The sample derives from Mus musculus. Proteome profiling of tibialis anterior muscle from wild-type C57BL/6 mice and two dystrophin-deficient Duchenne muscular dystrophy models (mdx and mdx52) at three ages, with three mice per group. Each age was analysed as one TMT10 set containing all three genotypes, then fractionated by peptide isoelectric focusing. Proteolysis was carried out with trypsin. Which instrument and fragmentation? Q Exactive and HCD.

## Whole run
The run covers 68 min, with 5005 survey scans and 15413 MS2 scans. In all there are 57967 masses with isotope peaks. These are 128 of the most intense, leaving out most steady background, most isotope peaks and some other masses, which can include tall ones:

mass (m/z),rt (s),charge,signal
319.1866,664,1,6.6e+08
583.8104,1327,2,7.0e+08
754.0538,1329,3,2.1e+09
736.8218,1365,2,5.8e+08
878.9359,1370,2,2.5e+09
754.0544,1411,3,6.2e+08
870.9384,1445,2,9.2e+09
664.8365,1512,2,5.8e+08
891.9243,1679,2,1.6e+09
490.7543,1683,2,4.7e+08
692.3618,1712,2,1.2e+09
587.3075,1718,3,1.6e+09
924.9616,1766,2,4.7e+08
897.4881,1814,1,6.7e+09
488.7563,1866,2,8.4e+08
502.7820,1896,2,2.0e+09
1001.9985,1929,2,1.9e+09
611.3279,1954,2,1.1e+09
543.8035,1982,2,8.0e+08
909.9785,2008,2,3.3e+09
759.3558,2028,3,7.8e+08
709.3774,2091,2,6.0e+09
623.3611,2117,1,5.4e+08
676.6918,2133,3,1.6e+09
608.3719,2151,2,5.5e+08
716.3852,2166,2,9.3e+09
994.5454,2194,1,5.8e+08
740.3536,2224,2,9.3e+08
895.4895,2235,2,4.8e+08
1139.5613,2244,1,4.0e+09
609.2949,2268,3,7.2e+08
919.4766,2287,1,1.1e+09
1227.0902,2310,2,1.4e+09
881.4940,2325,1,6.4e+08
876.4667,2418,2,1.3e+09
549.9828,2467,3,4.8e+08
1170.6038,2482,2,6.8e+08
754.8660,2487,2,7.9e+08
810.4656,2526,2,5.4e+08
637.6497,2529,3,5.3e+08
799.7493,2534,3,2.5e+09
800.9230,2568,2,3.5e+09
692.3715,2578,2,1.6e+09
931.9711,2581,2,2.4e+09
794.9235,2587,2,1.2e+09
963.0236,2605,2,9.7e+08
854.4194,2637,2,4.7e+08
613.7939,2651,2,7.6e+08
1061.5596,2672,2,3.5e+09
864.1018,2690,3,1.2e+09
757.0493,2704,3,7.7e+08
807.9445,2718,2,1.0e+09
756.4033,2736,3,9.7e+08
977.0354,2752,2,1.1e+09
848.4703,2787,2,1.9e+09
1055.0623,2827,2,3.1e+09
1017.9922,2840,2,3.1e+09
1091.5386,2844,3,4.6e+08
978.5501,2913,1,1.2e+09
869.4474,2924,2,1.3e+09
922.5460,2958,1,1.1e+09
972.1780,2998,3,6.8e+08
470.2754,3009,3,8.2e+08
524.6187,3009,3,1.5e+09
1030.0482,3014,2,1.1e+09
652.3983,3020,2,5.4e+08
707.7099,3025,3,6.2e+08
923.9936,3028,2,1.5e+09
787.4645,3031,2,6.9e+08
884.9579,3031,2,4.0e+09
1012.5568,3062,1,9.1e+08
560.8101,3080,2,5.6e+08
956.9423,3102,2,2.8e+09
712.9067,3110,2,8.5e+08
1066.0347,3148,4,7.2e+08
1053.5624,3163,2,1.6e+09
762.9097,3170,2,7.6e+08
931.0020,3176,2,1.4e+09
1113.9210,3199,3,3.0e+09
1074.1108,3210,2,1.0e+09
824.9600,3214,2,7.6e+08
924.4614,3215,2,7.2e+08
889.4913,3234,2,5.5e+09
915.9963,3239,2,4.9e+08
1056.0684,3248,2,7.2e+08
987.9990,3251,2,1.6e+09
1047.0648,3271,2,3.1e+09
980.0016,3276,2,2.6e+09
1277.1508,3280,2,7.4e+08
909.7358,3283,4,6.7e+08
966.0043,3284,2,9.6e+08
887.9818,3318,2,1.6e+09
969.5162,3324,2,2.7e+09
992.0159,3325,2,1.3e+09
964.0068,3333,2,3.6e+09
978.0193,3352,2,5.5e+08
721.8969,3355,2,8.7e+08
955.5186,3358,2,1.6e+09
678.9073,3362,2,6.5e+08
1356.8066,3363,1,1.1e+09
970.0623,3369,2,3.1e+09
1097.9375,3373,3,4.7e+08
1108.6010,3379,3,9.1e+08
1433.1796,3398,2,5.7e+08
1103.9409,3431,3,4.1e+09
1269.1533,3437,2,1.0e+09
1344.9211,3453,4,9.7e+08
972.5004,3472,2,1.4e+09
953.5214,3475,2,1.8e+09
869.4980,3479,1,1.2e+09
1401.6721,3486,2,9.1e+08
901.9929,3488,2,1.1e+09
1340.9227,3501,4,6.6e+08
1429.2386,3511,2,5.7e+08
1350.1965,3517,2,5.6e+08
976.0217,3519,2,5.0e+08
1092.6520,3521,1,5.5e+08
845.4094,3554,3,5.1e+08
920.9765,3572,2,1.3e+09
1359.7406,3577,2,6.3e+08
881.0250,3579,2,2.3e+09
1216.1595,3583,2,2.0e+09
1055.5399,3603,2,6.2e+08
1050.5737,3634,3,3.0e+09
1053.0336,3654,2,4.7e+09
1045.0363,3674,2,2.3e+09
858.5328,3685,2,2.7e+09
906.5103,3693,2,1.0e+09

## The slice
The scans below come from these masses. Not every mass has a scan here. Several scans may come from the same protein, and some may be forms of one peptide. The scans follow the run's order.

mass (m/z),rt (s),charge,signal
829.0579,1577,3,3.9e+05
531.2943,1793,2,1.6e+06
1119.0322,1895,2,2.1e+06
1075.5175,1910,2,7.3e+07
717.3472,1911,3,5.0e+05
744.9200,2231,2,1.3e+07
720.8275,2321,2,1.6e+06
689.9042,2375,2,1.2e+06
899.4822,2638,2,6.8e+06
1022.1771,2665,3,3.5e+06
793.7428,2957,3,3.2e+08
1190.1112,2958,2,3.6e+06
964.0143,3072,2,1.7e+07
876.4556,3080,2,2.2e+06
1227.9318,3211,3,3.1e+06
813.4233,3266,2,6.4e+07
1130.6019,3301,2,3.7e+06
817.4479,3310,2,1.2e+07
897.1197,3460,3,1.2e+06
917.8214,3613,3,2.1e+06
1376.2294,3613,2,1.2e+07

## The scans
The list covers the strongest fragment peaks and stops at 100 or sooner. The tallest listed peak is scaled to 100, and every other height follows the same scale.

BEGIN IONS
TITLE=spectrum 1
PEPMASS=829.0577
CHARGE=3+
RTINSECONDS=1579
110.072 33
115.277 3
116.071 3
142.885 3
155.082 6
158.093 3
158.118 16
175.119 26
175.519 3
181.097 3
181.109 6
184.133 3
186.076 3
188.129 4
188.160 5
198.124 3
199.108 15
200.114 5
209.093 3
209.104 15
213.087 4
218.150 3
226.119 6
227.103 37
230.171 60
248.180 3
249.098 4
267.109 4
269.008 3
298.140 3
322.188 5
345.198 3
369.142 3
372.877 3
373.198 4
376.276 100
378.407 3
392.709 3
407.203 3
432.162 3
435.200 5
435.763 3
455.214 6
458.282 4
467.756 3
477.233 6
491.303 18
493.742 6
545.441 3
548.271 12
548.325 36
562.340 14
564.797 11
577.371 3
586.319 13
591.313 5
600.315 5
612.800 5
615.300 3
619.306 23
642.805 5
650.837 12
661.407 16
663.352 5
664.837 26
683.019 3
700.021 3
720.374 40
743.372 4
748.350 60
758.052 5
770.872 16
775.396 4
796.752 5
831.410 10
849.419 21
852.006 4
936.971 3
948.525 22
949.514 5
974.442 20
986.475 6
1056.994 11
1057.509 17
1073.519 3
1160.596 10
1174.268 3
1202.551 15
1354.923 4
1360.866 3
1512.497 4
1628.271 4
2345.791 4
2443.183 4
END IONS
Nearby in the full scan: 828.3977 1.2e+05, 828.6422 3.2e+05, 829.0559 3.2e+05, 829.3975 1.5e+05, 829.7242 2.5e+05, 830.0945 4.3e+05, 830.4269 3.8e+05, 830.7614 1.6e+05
Shortlist: {"(+229.16)-SC(+57.02)AAEPEVEPEAHEGDGDK(+229.16)": "near certain, 99%"}
Peak assignments: 376.276 y1; 748.350 b5; 230.171 cleaved tag; 720.374 y5; 227.103 int EP; 548.325 y3; 110.072 Imm-H; 619.306 b4; 849.419 y6; 974.442 b7; 491.303 y2; 1057.509 y8; 209.104 int AH; 1202.551 b9; 199.108 int EP-CO; 548.271 b3; 831.410 y6-H2O; 181.109 int AH-CO; 455.214 int EPEV; 986.475 y7; 477.233 b2; 493.742 y7(2+); 435.200 int PEAH; 591.313 a4; 663.352 y4; 267.109 int HE; 249.098 int HE-H2O; 1073.519 b8; 298.140 int AEP; 209.093 int EP-H2O

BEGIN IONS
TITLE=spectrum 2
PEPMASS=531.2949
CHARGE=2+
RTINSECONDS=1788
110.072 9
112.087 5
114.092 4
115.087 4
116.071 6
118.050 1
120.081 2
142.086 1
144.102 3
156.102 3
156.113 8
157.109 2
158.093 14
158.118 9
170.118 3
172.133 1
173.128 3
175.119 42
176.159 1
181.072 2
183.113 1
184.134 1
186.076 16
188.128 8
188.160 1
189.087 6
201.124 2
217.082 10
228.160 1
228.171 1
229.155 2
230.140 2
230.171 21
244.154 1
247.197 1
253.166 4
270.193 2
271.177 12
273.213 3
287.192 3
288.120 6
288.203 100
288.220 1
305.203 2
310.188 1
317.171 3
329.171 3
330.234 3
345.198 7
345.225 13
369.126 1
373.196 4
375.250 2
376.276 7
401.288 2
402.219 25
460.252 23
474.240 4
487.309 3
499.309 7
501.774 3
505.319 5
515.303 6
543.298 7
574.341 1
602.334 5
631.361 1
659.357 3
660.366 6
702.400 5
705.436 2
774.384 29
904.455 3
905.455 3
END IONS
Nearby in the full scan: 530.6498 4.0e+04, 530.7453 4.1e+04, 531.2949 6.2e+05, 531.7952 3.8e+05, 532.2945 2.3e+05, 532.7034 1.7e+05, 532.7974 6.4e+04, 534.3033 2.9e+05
Shortlist: {"(+229.16)-GDLSGDLR": "near certain, 99%"}
Peak assignments: 288.203 y2; 175.119 y1; 774.384 b6; 402.219 b2; 460.252 y4; 230.171 cleaved tag; 158.093 y1-NH3; 271.177 y2-NH3; 660.366 y6; 515.303 b3; 112.087 Imm-R-NH3; 602.334 b4; 659.357 b5; 287.192 b1; 487.309 a3; 173.128 int LS-CO; 201.124 int LS; 270.193 y2-H2O; 157.109 y1-H2O; 574.341 a4; 631.361 a5; 183.113 int LS-H2O

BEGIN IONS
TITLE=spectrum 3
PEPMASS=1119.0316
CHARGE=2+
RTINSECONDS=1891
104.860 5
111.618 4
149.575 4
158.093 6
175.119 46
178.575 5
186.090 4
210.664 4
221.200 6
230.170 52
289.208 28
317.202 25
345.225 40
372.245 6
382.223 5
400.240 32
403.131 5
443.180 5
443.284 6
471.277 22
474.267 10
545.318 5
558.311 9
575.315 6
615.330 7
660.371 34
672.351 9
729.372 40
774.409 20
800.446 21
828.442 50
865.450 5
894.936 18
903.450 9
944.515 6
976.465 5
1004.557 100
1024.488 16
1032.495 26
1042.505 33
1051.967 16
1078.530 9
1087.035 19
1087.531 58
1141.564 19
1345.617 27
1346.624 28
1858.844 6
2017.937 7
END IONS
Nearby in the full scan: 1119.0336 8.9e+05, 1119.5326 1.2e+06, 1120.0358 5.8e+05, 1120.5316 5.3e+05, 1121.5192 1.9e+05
Shortlist: {"(+229.16)-SM(+15.99)ASGGGVPTDEEQATGLER": "very likely, 90%"}
Peak assignments: 230.170 cleaved tag; 828.442 b8-CH4SO; 175.119 y1; 729.372 b7-CH4SO; 400.240 b2-CH4SO; 289.208 a1; 1346.624 y12 isotope; 1345.617 y12; 1032.495 y9; 317.202 b1; 471.277 b3-CH4SO; 774.409 y7; 1087.035 prec-CH4SO(2+); 1141.564 b11-CH4SO; 474.267 y4; 672.351 b6-CH4SO; 903.450 y8; 558.311 b4-CH4SO; 615.330 b5-CH4SO; 158.093 y1-NH3; 575.315 y5; 443.180 int PTDE

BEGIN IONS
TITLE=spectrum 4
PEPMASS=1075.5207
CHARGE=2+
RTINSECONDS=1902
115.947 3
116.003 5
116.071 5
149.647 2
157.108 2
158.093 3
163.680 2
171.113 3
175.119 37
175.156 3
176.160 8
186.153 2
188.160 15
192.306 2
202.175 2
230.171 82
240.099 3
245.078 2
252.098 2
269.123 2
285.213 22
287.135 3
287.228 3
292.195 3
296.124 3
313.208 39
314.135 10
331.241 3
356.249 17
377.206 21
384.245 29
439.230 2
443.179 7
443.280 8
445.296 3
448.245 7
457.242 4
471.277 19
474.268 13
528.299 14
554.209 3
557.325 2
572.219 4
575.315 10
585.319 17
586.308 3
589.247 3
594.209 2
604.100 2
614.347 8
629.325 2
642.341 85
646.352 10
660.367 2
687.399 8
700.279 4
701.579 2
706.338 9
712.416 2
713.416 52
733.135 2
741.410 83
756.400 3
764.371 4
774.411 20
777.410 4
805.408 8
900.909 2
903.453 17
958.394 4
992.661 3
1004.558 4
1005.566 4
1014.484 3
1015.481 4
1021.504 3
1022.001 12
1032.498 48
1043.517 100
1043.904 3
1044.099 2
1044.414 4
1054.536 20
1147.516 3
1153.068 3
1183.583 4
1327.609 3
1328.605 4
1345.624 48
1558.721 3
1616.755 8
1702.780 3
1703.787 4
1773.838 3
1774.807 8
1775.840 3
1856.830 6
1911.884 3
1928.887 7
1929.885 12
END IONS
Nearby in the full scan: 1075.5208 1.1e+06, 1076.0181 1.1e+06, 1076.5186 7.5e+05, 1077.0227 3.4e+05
Relative to scan 3, this peptide measures about 87.02 Da lighter. Recurring here: that scan's y1, y4, y5, y7, y8, y9 and y12.
Shortlist: {"(+229.16)-M(+15.99)ASGGGVPTDEEQATGLER": "near certain, 99%"}
Peak assignments: 1043.517 prec-CH4SO(2+); 642.341 b6-CH4SO; 741.410 b7-CH4SO; 230.171 cleaved tag; 1032.498 y9; 1345.624 y12; 175.119 y1; 384.245 b2-CH4SO; 377.206 b1; 1054.536 b10-CH4SO; 774.411 y7; 471.277 b3-CH4SO; 585.319 b5-CH4SO; 903.453 y8; 528.299 b4-CH4SO; 474.268 y4; 314.135 int PTD; 575.315 y5; 646.352 y6; 706.338 b6; 805.408 b7; 443.179 int PTDE; 448.245 b2; 572.219 int PTDEE; 1328.605 y12-NH3; 1703.787 y17 isotope; 1183.583 b11-CH4SO; 1015.481 y9-H2O isotope; 777.410 a7; 457.242 y4-NH3; 700.279 int PTDEEQ; 296.124 int PTD-H2O; 1147.516 y10; 756.400 y7-H2O; 1327.609 y12-H2O; 1014.484 y9-H2O; 1702.780 y17; 287.135 y2-NH3; 1558.721 y15; 158.093 y1-NH3; 1773.838 y18; 157.108 y1-H2O; 629.325 y6-NH3

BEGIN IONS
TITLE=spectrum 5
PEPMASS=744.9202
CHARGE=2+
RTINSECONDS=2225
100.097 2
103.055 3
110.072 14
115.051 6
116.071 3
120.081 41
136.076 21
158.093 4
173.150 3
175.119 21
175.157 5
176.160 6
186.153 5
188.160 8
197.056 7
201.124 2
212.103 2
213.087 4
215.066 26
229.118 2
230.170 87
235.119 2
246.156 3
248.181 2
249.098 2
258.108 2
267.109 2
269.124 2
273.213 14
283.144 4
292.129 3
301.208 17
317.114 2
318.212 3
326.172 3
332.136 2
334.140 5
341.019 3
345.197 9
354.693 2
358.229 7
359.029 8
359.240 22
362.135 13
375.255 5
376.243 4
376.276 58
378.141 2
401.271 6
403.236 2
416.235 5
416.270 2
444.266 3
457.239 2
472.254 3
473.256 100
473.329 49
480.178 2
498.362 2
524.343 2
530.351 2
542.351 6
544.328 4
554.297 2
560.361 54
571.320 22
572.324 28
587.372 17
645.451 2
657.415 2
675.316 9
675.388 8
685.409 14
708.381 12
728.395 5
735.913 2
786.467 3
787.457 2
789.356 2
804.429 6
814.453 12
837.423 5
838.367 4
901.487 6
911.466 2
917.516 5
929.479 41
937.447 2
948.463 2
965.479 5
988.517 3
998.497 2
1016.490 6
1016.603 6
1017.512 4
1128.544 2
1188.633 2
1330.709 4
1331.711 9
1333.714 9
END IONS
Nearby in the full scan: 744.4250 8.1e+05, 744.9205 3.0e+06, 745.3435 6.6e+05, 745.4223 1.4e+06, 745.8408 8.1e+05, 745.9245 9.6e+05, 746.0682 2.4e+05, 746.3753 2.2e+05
Shortlist: {"(+229.16)-AGDVLEDSPK(+229.16)": "near certain, 99%"}
Peak assignments: 473.256 b3; 230.170 cleaved tag; 376.276 y1; 560.361 y3; 473.329 y2; 929.479 b7; 572.324 b4; 301.208 b1; 685.409 b5; 273.213 a1; 814.453 b6; 675.388 y4; 358.229 b2; 542.351 y3-H2O; 901.487 a7; 804.429 y5; 917.516 y6; 544.328 a4; 657.415 a5; 735.913 prec-H2O(2+); 1188.633 y9; 998.497 b8-H2O; 911.466 b7-H2O

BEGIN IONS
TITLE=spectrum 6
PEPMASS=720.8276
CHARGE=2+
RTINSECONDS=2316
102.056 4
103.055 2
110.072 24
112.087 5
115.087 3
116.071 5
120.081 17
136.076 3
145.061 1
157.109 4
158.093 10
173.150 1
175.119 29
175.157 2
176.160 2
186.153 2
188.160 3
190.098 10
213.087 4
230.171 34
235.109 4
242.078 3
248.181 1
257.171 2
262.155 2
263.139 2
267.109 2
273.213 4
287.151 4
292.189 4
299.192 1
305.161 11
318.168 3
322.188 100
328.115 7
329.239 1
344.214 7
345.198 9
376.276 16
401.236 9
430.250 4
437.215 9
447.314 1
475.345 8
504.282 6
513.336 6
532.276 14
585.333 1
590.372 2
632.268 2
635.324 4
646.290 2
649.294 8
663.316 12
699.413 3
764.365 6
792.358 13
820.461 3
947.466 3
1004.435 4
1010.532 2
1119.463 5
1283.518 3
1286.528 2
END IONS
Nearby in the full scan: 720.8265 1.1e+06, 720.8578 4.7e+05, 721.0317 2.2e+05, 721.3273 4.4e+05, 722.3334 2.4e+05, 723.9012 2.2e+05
Shortlist: {"(+229.16)-NGMMEPDDFR": "near certain, 99%"}
Peak assignments: 322.188 y2; 230.171 cleaved tag; 175.119 y1; 120.081 Imm-F; 532.276 b3; 792.358 b5; 663.316 b4; 305.161 y2-NH3; 158.093 y1-NH3; 437.215 y3; 401.236 b2; 649.294 y5; 344.214 b1; 328.115 int PDD; 504.282 a3; 764.365 a5; 112.087 Imm-R-NH3; 1119.463 b8; 102.056 Imm-E; 635.324 a4; 157.109 y1-H2O; 1004.435 b7; 213.087 int PD; 646.290 b4-NH3; 632.268 y5-NH3

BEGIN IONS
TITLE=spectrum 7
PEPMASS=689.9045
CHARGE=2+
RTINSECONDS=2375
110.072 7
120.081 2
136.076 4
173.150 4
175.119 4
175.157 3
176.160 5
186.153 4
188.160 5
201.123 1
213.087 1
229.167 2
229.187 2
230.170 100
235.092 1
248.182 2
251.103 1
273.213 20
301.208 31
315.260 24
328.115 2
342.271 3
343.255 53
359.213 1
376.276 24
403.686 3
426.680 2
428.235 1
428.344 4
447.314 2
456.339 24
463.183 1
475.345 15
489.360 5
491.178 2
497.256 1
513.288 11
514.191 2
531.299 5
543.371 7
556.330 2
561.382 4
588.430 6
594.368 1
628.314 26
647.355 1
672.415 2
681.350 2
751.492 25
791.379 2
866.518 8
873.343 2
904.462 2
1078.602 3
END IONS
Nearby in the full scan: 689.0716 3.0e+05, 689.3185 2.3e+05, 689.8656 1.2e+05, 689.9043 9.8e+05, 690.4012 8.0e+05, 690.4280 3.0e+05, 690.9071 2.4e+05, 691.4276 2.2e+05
Shortlist: {"(+229.16)-APDN(+0.98)YIVK(+229.16)": "near certain, 99%"}
Peak assignments: 230.170 cleaved tag; 301.208 b1; 628.314 b4; 751.492 y4; 376.276 y1; 273.213 a1; 475.345 y2; 513.288 b3; 866.518 y5; 588.430 y3; 136.076 Imm-Y; 1078.602 y7; 491.178 int PDN(+0.98)Y; 328.115 int PDN(+0.98); 791.379 b5; 904.462 b6

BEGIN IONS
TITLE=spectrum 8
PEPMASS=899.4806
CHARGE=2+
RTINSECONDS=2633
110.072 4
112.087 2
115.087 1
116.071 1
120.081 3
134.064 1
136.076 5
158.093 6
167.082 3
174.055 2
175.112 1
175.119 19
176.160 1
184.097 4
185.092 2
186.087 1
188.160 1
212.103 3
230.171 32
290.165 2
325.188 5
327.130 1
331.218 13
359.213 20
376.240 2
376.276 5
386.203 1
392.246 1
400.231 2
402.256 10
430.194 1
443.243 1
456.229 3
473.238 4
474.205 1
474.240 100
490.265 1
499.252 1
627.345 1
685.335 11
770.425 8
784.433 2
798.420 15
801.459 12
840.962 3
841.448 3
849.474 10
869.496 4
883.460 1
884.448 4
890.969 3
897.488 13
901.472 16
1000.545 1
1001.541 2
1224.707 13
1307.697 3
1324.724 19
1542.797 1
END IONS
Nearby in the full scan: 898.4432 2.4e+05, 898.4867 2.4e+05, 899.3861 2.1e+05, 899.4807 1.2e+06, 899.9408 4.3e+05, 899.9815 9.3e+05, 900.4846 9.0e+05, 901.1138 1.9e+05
Shortlist: {"(+229.16)-EDPNLVPSISNK(+100.02)R": "very likely, 85%"}
Peak assignments: 474.240 b2; 230.171 cleaved tag; 359.213 b1; 1324.724 y11; 175.119 y1; 901.472 y7; 798.420 b5; 331.218 a1; 897.488 b6; 685.335 b4; 770.425 a5; 158.093 y1-NH3; 325.188 int PNL; 884.448 y7-NH3; 869.496 a6; 212.103 int PN; 167.082 int PS-H2O; 456.229 b2-H2O; 1307.697 y11-NH3; 890.969 prec-NH3(2+); 185.092 int PS; 112.087 Imm-R-NH3; 430.194 int SNK(+100.02); 327.130 int DPN; 1000.545 y8; 499.252 int PSISN; 386.203 y2-NH3; 883.460 y7-H2O

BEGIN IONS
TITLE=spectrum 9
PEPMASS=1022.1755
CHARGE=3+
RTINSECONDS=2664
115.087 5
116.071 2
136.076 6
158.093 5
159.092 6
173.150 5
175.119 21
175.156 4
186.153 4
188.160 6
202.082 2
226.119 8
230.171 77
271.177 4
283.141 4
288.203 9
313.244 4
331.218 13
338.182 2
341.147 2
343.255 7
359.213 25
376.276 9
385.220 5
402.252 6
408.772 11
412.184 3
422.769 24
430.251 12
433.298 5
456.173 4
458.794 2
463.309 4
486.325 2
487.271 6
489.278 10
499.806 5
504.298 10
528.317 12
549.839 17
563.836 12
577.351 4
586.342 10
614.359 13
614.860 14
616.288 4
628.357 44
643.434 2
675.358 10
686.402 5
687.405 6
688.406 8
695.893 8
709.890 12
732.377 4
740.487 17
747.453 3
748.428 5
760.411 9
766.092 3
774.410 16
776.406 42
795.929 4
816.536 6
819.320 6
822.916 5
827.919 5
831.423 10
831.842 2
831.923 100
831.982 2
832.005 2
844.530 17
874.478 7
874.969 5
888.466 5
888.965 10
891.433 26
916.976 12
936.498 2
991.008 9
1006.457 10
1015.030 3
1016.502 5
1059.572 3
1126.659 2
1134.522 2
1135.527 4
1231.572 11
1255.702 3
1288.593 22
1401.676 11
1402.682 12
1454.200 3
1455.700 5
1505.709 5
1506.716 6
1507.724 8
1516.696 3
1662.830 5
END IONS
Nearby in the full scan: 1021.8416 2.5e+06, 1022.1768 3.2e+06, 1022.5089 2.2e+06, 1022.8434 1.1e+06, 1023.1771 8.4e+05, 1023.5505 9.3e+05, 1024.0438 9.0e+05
Shortlist: {"(+229.16)-EAGK(+229.16)PGGAEYEDIGPQDDTWSNLR as its M+1 isotope": "near certain, 99%"}
Peak assignments: 831.923 b12(2+); 230.171 cleaved tag; 628.357 b9(2+); 776.406 y6; 891.433 y7; 359.213 b1; 422.769 b4(2+); 1288.593 y11; 175.119 y1; 844.530 b4; 774.410 b11(2+); 331.218 a1; 528.317 b7(2+); 430.251 b2; 563.836 b8(2+); 709.890 b10(2+); 916.976 b14(2+); 1402.682 y12 isotope; 1401.676 y12; 1231.572 y10; 675.358 y5; 888.965 b13(2+) isotope; 489.278 y4; 1006.457 y8; 288.203 y2; 226.119 int PQ; 487.271 b3; 816.536 a4; 136.076 Imm-Y; 159.092 Imm-W; 385.220 y3-NH3; 888.466 b13(2+); 822.916 b12-H2O(2+); 1662.830 b12; 499.806 b6(2+); 158.093 y1-NH3; 283.141 int GPQ; 456.173 int PQDD; 616.288 y10(2+); 271.177 y2-NH3; 1135.527 y9 isotope; 1516.696 y13; 412.184 int PGGAE; 1255.702 b9; 486.325 int AGK(+229.16); 202.082 int SN; 341.147 int PQD; 1134.522 y9; 338.182 y5(2+); 1126.659 b8

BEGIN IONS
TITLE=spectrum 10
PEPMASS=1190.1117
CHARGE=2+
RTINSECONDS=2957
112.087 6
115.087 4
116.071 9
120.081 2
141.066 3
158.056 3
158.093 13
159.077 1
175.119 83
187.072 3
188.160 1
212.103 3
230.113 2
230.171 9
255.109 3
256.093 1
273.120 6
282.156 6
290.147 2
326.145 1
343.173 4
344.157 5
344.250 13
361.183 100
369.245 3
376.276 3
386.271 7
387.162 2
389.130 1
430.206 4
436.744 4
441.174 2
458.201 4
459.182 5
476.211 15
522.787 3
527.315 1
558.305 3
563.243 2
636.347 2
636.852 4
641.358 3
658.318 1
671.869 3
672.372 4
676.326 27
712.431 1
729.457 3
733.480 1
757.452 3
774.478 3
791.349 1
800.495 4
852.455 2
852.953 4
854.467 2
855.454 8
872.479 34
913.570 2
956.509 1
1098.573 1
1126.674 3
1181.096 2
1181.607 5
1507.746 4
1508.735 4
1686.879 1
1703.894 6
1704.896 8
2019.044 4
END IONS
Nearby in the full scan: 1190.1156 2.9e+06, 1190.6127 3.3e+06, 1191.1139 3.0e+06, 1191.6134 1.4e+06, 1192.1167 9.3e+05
Shortlist: {"(+229.16)-RGTGGVDTAAVGAVFDISN(+0.98)ADR": "near certain, 99%"}
Peak assignments: 361.183 y3; 175.119 y1; 872.479 b7; 676.326 y6; 476.211 y4; 158.093 y1-NH3; 230.171 cleaved tag; 855.454 b7-NH3; 1704.896 b16 isotope; 386.271 b1; 273.120 y2-NH3; 1703.894 b16; 112.087 Imm-R-NH3; 344.157 y3-NH3; 1181.607 prec-NH3(2+); 459.182 y4-NH3; 2019.044 b19; 672.372 b13(2+) isotope; 1507.746 y15; 343.173 y3-H2O; 458.201 y4-H2O; 729.457 a6; 141.066 int GT-H2O; 671.869 b13(2+); 187.072 int N(+0.98)A; 757.452 b6; 641.358 b5-NH3; 290.147 y2; 854.467 b7-H2O; 563.243 y5; 120.081 Imm-F; 1181.096 prec-H2O(2+); 636.347 b12(2+); 852.455 b16(2+); 658.318 y6-H2O; 791.349 y7; 159.077 int GT; 1098.573 b10-NH3; 527.315 b3-NH3; 1686.879 b16-NH3; 389.130 int SN(+0.98)AD; 956.509 b8-NH3

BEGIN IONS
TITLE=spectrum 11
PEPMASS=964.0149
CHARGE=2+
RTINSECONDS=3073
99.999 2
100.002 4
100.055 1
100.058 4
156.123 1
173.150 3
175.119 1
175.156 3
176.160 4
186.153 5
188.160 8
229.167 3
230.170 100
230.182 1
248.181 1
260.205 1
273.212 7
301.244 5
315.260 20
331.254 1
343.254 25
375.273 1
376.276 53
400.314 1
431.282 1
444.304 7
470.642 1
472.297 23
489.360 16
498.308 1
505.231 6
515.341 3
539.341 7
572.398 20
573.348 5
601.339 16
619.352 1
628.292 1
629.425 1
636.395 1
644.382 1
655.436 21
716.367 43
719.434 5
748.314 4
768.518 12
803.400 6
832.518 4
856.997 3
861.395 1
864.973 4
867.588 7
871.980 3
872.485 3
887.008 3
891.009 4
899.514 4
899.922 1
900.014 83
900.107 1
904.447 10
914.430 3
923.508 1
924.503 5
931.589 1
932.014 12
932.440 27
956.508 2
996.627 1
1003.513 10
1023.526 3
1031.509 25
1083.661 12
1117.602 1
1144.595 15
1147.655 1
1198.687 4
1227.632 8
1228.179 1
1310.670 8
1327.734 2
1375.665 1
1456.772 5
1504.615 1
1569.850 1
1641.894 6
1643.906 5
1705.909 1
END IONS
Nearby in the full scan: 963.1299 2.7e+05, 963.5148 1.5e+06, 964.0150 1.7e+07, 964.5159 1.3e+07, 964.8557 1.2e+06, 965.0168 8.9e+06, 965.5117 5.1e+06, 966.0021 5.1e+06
Shortlist: {"(+229.16)-IEEDSEVLM(+15.99)M(+15.99)IK(+229.16)": "near certain, 99%"}
Peak assignments: 230.170 cleaved tag; 376.276 y1; 716.367 b4; 932.440 b6; 1031.509 b7; 343.254 b1; 472.297 b2; 315.260 a1; 572.398 y3-CH4SO; 601.339 b3; 489.360 y2; 1144.595 b8; 932.014 prec-CH4SO(2+); 904.447 a6; 1003.513 a7; 1227.632 b9-CH4SO; 444.304 a2; 803.400 b5; 573.348 a3; 719.434 y4-CH4SO; 832.518 y5-CH4SO; 914.430 b6-H2O; 636.395 y3; 931.589 y6-CH4SO; 1147.655 y8-CH4SO

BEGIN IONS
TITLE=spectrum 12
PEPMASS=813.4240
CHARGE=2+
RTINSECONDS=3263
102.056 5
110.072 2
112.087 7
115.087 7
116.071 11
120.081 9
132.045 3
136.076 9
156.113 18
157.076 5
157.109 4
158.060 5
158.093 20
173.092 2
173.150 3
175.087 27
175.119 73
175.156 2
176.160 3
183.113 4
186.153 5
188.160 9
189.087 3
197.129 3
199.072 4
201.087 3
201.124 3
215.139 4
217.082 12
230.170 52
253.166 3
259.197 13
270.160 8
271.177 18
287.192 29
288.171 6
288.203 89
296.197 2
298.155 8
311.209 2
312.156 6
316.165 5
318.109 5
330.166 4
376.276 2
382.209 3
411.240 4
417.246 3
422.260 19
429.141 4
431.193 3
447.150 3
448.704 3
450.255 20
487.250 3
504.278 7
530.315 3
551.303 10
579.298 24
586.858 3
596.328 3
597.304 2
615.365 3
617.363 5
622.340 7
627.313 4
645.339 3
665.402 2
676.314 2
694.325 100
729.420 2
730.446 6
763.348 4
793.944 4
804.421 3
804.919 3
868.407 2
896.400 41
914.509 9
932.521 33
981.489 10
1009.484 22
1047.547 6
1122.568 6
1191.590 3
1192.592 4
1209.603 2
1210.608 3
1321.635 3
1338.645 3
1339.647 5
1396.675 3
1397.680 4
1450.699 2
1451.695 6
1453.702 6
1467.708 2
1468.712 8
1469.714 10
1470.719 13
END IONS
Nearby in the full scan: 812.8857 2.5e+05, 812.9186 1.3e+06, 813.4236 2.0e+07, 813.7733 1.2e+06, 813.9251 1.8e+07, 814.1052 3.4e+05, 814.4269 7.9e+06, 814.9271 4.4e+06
Shortlist: {"(+229.16)-GYEDW(+15.99)LLSEIR": "very likely, 90%"}
Peak assignments: 694.325 b4; 288.203 y2; 175.119 y1; 230.170 cleaved tag; 896.400 b5; 932.521 y7; 287.192 b1; 579.298 b3; 1009.484 b6; 158.093 y1-NH3; 450.255 b2; 422.260 a2; 271.177 y2-NH3; 259.197 a1; 217.082 int SE; 551.303 a3; 981.489 a6; 136.076 Imm-Y; 914.509 y7-H2O; 112.087 Imm-R-NH3; 504.278 y4; 1122.568 b7; 288.171 int W(+15.99)L-CO; 312.156 int LSE-H2O; 1047.547 y8; 730.446 y6; 318.109 int DW(+15.99); 316.165 int W(+15.99)L; 102.056 Imm-E; 1339.647 y10; 617.363 y5; 429.141 int EDW(+15.99)-H2O; 1192.592 b8-H2O isotope; 330.166 int LSE; 157.109 y1-H2O; 199.072 int SE-H2O; 183.113 int LS-H2O; 189.087 int SE-CO; 487.250 y4-NH3; 431.193 int DW(+15.99)L; 417.246 y3; 1191.590 b8-H2O; 1321.635 y10-H2O; 201.124 int LS; 1338.645 b9; 1210.608 b8 isotope; 804.919 prec-H2O(2+) isotope; 447.150 int EDW(+15.99); 804.421 prec-H2O(2+); 868.407 a5; 1209.603 b8; 676.314 b4-H2O

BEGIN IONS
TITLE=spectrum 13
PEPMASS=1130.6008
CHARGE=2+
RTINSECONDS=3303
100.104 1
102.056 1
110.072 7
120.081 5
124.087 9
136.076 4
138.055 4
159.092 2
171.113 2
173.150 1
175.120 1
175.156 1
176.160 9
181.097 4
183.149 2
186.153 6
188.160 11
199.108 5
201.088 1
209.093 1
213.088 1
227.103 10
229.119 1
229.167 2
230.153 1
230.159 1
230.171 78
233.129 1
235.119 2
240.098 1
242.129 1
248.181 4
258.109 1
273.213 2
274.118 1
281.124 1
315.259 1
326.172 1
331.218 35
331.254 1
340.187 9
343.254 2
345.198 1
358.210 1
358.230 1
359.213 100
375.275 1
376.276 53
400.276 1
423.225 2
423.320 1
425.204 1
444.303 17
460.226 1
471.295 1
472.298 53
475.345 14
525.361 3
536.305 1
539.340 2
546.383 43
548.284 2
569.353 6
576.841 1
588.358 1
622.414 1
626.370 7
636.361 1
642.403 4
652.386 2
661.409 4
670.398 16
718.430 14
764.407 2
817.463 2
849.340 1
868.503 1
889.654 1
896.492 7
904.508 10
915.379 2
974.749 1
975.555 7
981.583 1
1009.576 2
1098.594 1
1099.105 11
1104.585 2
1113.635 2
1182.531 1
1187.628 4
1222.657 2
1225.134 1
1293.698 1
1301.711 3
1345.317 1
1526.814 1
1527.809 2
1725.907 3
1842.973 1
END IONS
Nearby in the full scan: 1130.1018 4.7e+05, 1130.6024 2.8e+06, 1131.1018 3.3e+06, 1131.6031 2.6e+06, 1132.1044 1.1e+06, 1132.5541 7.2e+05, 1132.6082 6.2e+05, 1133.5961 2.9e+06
Shortlist: {"(+229.16)-ELPTPELM(+15.99)EAWGDAVK(+229.16)": "near certain, 99%"}
Peak assignments: 359.213 b1; 230.171 cleaved tag; 472.298 b2; 376.276 y1; 546.383 y3; 331.218 a1; 444.303 a2; 670.398 b4; 718.430 y5; 475.345 y2; 227.103 int PE; 904.508 y6; 340.187 int PEL; 896.492 b6; 975.555 y7; 569.353 b3; 199.108 int PT; 642.403 a4; 661.409 y4; 181.097 int PT-H2O; 1187.628 y9-CH4SO; 1527.809 y12-CH4SO isotope; 159.092 Imm-W; 1104.585 y8; 1009.576 b7; 171.113 int AV; 652.386 b4-H2O; 1526.814 y12-CH4SO; 981.583 a7; 102.056 Imm-E; 868.503 a6; 209.093 int PE-H2O; 425.204 int PTPE; 201.088 int EA

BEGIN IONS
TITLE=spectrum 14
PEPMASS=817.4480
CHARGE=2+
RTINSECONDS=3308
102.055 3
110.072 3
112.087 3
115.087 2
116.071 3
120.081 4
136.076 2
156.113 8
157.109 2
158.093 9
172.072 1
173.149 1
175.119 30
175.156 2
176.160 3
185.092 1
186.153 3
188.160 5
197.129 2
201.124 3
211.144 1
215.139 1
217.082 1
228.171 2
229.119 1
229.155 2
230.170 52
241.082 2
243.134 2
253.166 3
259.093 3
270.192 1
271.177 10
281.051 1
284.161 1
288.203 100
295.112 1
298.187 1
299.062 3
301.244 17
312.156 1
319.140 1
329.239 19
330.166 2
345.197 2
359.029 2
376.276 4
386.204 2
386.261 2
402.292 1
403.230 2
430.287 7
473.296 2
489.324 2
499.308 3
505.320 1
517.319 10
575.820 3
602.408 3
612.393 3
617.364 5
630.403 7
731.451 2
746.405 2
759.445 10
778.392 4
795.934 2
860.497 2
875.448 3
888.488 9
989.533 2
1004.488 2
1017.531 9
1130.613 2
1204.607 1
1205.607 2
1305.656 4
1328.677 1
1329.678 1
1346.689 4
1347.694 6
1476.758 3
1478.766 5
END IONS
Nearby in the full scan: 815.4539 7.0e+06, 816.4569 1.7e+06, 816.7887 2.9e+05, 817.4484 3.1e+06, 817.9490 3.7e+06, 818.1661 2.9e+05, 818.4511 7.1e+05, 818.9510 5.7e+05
Shortlist: {"(+229.16)-VTSLEEELTDLR": "near certain, 99%"}
Peak assignments: 288.203 y2; 230.170 cleaved tag; 175.119 y1; 329.239 b1; 301.244 a1; 759.445 b5; 517.319 b3; 271.177 y2-NH3; 1017.531 b7; 888.488 b6; 158.093 y1-NH3; 430.287 b2; 630.403 b4; 1347.694 b10 isotope; 617.364 y5; 1305.656 y11; 1346.689 b10; 201.124 int SL; 112.087 Imm-R-NH3; 499.308 b3-H2O; 612.393 b4-H2O; 602.408 a4; 102.055 Imm-E; 259.093 int EE; 875.448 y7; 746.405 y6; 241.082 int EE-H2O; 157.109 y1-H2O; 989.533 a7; 489.324 a3; 403.230 y3; 1130.613 b8; 330.166 int SLE; 386.204 y3-NH3; 197.129 int LT-H2O; 860.497 a6; 243.134 int LE; 731.451 a5; 1004.488 y8; 270.192 y2-H2O; 217.082 int TD; 215.139 int LT; 1204.607 y10; 402.292 a2; 1329.678 b10-H2O isotope; 229.119 int DL; 312.156 int SLE-H2O; 1328.677 b10-H2O

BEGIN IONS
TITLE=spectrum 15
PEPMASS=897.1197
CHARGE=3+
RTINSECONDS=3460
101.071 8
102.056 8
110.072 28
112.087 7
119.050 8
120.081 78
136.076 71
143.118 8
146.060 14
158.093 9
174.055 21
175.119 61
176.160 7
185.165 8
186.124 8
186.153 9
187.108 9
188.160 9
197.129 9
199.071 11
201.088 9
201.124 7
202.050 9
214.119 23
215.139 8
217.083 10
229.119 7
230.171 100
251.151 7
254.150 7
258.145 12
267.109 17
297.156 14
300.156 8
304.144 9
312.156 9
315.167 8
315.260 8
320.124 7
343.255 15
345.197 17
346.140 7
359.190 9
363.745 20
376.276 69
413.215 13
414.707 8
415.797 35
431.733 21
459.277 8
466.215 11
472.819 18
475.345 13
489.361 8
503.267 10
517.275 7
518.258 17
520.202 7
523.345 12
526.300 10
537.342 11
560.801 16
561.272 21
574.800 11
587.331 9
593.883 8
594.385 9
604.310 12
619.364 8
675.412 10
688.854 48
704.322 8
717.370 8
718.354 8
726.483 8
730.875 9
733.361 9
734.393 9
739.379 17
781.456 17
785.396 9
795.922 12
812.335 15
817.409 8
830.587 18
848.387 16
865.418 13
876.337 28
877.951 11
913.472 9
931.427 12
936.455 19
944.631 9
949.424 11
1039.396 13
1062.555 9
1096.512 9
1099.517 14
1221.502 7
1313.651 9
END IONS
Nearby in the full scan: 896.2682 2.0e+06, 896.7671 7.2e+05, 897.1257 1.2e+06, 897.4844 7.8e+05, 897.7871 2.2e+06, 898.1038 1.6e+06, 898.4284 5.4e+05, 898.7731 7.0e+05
Shortlist: {"(+229.16)-DTDRQW(+3.99)LIDTLYAFNSGAVDR": "very likely, 90%"}
Peak assignments: 230.171 cleaved tag; 120.081 Imm-F; 136.076 Imm-Y; 175.119 y1; 688.854 b9(2+); 561.272 b3; 936.455 y9; 739.379 b10(2+); 518.258 b6(2+); 345.197 b1; 848.387 y8-NH3; 1099.517 y10; 865.418 y8; 795.922 b11(2+); 604.310 y6; 574.800 b7(2+); 1313.651 y12; 158.093 y1-NH3; 359.190 b4(2+); 717.370 b4; 414.707 b5-NH3(2+); 101.071 Imm-Q; 315.167 int SGAV; 718.354 y7; 112.087 Imm-R-NH3; 517.275 y5

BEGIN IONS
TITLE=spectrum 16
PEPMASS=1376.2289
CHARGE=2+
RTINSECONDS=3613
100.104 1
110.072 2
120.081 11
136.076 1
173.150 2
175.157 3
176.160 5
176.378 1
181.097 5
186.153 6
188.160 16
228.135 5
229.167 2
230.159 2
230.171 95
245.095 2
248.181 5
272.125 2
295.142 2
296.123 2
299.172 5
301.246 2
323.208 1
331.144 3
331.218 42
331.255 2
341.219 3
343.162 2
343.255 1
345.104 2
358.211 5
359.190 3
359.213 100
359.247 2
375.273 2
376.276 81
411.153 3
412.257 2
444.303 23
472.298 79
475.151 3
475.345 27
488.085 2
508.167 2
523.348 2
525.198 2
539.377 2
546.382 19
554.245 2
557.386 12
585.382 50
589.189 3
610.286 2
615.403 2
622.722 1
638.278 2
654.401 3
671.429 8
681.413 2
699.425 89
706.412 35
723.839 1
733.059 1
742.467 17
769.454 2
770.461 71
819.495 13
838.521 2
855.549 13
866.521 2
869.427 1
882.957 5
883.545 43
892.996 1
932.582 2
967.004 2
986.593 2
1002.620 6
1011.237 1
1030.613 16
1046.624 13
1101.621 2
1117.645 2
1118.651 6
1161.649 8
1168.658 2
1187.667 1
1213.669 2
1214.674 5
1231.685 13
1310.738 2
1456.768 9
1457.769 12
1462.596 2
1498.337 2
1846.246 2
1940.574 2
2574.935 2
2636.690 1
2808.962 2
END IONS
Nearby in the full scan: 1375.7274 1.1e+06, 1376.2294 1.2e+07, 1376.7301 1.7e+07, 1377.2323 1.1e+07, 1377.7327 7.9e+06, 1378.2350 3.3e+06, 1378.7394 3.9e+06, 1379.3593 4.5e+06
Shortlist: {"(+229.16)-ELLNALFSNPM(+15.99)DDNLIC(+57.02)AVK(+229.16)": "near certain, 99%"}
Peak assignments: 359.213 b1; 230.171 cleaved tag; 699.425 b4; 376.276 y1; 472.298 b2; 770.461 b5; 585.382 b3; 883.545 b6; 331.218 a1; 706.412 y4; 475.345 y2; 444.303 a2; 546.382 y3; 742.467 a5; 1030.613 b7; 1046.624 y7; 1231.685 b9; 819.495 y5; 855.549 a6; 557.386 a3; 1457.769 b11-H2O; 120.081 Imm-F; 1456.768 y11-CH4SO; 671.429 a4; 1161.649 y8; 1002.620 a7; 228.135 int LN; 299.172 int LNA; 331.144 int C(+57.02)AV; 475.151 int PM(+15.99)DD; 341.219 int LLN; 589.189 int PM(+15.99)DDN; 1213.669 b9-H2O; 932.582 y6; 681.413 b4-H2O; 866.521 b6-NH3; 1310.738 b10-H2O; 1117.645 b8; 245.095 int PM(+15.99); 359.247 y1-NH3; 345.104 int DDN; 412.257 int LLNA; 343.162 int DNL

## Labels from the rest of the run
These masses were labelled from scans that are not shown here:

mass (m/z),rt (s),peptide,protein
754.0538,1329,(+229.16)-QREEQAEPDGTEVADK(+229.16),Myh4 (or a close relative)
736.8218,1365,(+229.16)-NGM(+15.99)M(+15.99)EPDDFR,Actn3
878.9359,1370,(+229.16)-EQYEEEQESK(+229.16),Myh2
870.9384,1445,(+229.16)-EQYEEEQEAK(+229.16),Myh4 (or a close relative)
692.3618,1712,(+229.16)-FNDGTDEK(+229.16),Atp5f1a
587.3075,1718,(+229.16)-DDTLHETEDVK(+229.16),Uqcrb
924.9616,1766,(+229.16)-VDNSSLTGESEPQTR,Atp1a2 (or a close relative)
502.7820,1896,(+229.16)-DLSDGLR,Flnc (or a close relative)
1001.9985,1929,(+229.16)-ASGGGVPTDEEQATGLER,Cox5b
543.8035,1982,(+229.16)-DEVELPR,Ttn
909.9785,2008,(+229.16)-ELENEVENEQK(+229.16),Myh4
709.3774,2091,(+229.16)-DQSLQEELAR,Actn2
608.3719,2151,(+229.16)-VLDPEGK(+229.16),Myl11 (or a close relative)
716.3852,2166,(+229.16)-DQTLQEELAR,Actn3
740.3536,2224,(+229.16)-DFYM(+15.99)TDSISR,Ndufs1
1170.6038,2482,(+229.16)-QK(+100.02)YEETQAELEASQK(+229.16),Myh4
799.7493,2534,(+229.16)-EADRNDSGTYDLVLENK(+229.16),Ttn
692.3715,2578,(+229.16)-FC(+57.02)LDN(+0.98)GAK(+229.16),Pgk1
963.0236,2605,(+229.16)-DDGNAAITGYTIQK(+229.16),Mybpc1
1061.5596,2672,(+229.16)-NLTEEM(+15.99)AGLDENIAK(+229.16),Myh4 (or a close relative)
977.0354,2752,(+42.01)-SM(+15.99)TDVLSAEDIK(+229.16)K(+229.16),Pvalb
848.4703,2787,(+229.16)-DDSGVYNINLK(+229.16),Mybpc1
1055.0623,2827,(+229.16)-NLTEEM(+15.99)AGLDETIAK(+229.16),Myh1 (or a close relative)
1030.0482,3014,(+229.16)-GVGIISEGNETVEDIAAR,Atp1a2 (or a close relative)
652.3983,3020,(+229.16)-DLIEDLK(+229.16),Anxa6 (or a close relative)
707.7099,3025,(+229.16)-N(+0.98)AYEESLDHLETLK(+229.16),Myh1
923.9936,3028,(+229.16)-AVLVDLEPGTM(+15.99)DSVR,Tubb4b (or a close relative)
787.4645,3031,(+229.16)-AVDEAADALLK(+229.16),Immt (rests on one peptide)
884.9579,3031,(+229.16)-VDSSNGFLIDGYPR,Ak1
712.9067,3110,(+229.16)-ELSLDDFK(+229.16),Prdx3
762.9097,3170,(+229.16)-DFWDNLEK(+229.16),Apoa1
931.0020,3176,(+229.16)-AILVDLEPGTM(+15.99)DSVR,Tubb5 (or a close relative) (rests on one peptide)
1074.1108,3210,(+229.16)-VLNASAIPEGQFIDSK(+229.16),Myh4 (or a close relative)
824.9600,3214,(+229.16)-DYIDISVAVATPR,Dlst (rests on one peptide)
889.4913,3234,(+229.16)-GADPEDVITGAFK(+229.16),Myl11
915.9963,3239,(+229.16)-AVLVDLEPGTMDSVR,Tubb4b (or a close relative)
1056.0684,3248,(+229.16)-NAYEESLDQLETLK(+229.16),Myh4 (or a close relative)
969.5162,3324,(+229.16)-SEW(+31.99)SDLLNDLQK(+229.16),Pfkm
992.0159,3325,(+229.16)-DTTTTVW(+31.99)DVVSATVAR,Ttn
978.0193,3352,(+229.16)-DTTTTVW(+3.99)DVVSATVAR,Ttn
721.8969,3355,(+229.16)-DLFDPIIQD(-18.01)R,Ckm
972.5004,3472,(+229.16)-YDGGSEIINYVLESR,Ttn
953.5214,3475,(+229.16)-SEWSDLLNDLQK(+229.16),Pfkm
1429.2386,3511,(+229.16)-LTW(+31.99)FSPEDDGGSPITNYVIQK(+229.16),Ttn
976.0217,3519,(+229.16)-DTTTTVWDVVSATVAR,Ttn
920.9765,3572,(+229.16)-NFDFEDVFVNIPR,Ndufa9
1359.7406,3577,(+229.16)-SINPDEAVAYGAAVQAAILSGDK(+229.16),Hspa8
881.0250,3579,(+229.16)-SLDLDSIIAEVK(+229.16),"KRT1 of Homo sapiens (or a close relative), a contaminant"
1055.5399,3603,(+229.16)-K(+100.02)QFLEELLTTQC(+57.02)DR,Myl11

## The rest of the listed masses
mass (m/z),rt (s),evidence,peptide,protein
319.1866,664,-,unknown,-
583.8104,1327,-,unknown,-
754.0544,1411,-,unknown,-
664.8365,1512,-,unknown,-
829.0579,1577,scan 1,(+229.16)-SC(+57.02)AAEPEVEPEAHEGDGDK(+229.16),Hdgf
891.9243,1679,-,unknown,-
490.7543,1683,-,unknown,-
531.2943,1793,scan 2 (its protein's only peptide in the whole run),(+229.16)-GDLSGDLR,Acot8 (rests on one peptide)
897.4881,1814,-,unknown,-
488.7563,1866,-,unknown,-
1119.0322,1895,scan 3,(+229.16)-SM(+15.99)ASGGGVPTDEEQATGLER,Cox5b
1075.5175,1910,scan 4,(+229.16)-M(+15.99)ASGGGVPTDEEQATGLER,Cox5b
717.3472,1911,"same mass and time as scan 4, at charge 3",(+229.16)-M(+15.99)ASGGGVPTDEEQATGLER,Cox5b
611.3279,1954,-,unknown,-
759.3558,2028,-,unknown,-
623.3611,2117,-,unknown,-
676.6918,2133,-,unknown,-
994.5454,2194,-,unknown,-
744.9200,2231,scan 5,(+229.16)-AGDVLEDSPK(+229.16),Hdgf
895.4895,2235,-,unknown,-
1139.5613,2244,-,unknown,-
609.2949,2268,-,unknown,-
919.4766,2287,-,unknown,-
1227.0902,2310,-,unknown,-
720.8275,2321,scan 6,(+229.16)-NGMMEPDDFR,Actn3
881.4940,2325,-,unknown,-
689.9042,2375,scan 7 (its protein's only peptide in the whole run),(+229.16)-APDN(+0.98)YIVK(+229.16),Ddx1 (rests on one peptide)
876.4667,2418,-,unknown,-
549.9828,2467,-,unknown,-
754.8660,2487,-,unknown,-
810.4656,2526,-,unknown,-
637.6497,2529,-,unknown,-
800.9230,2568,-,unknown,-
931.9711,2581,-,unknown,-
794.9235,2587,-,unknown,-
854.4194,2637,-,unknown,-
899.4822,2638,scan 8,(+229.16)-EDPNLVPSISNK(+100.02)R,Cox5b
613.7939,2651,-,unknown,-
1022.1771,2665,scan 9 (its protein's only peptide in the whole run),(+229.16)-EAGK(+229.16)PGGAEYEDIGPQDDTWSNLR as its M+1 isotope,Igfn1 (rests on one peptide)
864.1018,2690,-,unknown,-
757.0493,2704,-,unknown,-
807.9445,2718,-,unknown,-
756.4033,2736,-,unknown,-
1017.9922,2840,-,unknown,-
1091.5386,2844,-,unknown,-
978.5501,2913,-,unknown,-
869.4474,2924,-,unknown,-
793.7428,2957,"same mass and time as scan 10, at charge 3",(+229.16)-RGTGGVDTAAVGAVFDISN(+0.98)ADR,Ckm
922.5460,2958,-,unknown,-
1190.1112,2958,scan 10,(+229.16)-RGTGGVDTAAVGAVFDISN(+0.98)ADR,Ckm
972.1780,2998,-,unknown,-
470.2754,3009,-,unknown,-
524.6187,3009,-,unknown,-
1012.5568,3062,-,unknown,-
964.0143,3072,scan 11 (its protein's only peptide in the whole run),(+229.16)-IEEDSEVLM(+15.99)M(+15.99)IK(+229.16),Cuta (rests on one peptide)
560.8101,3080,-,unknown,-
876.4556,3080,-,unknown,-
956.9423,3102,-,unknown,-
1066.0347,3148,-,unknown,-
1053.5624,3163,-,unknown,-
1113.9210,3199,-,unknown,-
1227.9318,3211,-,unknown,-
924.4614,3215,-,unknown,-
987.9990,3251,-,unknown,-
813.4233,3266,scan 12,(+229.16)-GYEDW(+15.99)LLSEIR,Actn3
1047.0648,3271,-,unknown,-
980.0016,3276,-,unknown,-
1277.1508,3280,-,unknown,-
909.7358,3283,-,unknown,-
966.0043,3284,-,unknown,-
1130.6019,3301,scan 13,(+229.16)-ELPTPELM(+15.99)EAWGDAVK(+229.16),C8b
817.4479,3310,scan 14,(+229.16)-VTSLEEELTDLR,Fkbp15
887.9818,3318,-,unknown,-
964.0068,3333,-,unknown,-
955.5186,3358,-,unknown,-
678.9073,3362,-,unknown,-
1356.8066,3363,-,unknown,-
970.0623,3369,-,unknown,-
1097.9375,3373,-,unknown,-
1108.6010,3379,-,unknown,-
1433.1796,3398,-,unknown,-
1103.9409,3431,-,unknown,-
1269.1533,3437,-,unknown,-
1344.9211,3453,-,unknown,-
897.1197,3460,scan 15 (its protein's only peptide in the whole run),(+229.16)-DTDRQW(+3.99)LIDTLYAFNSGAVDR,Psmd13 (rests on one peptide)
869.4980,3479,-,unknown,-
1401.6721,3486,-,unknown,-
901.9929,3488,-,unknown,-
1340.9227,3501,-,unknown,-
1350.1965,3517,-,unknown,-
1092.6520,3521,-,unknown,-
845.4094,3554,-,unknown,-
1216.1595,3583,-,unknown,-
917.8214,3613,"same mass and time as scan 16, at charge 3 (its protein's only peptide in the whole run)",(+229.16)-ELLNALFSNPM(+15.99)DDNLIC(+57.02)AVK(+229.16),Paip1 (rests on one peptide)
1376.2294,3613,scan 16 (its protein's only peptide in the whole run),(+229.16)-ELLNALFSNPM(+15.99)DDNLIC(+57.02)AVK(+229.16),Paip1 (rests on one peptide)
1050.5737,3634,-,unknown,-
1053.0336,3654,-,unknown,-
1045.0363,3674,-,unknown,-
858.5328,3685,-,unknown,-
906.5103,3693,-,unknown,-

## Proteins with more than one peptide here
- Scans 1 and 5: 2 peptides of Hepatoma-derived growth factor (Hdgf, P51859). These scans cover residues 107-125 and 158-167 of its 237 residues.
- Scans 3, 4 and 8: 3 peptides of Cytochrome c oxidase subunit 5B, mitochondrial (Cox5b, P19536). These scans cover residues 29-48 and 74-86 of its 128 residues.
- Scans 6 and 12: 2 peptides of Alpha-actinin-3 (Actn3, O88990). These scans cover residues 390-400 and 776-785 of its 900 residues.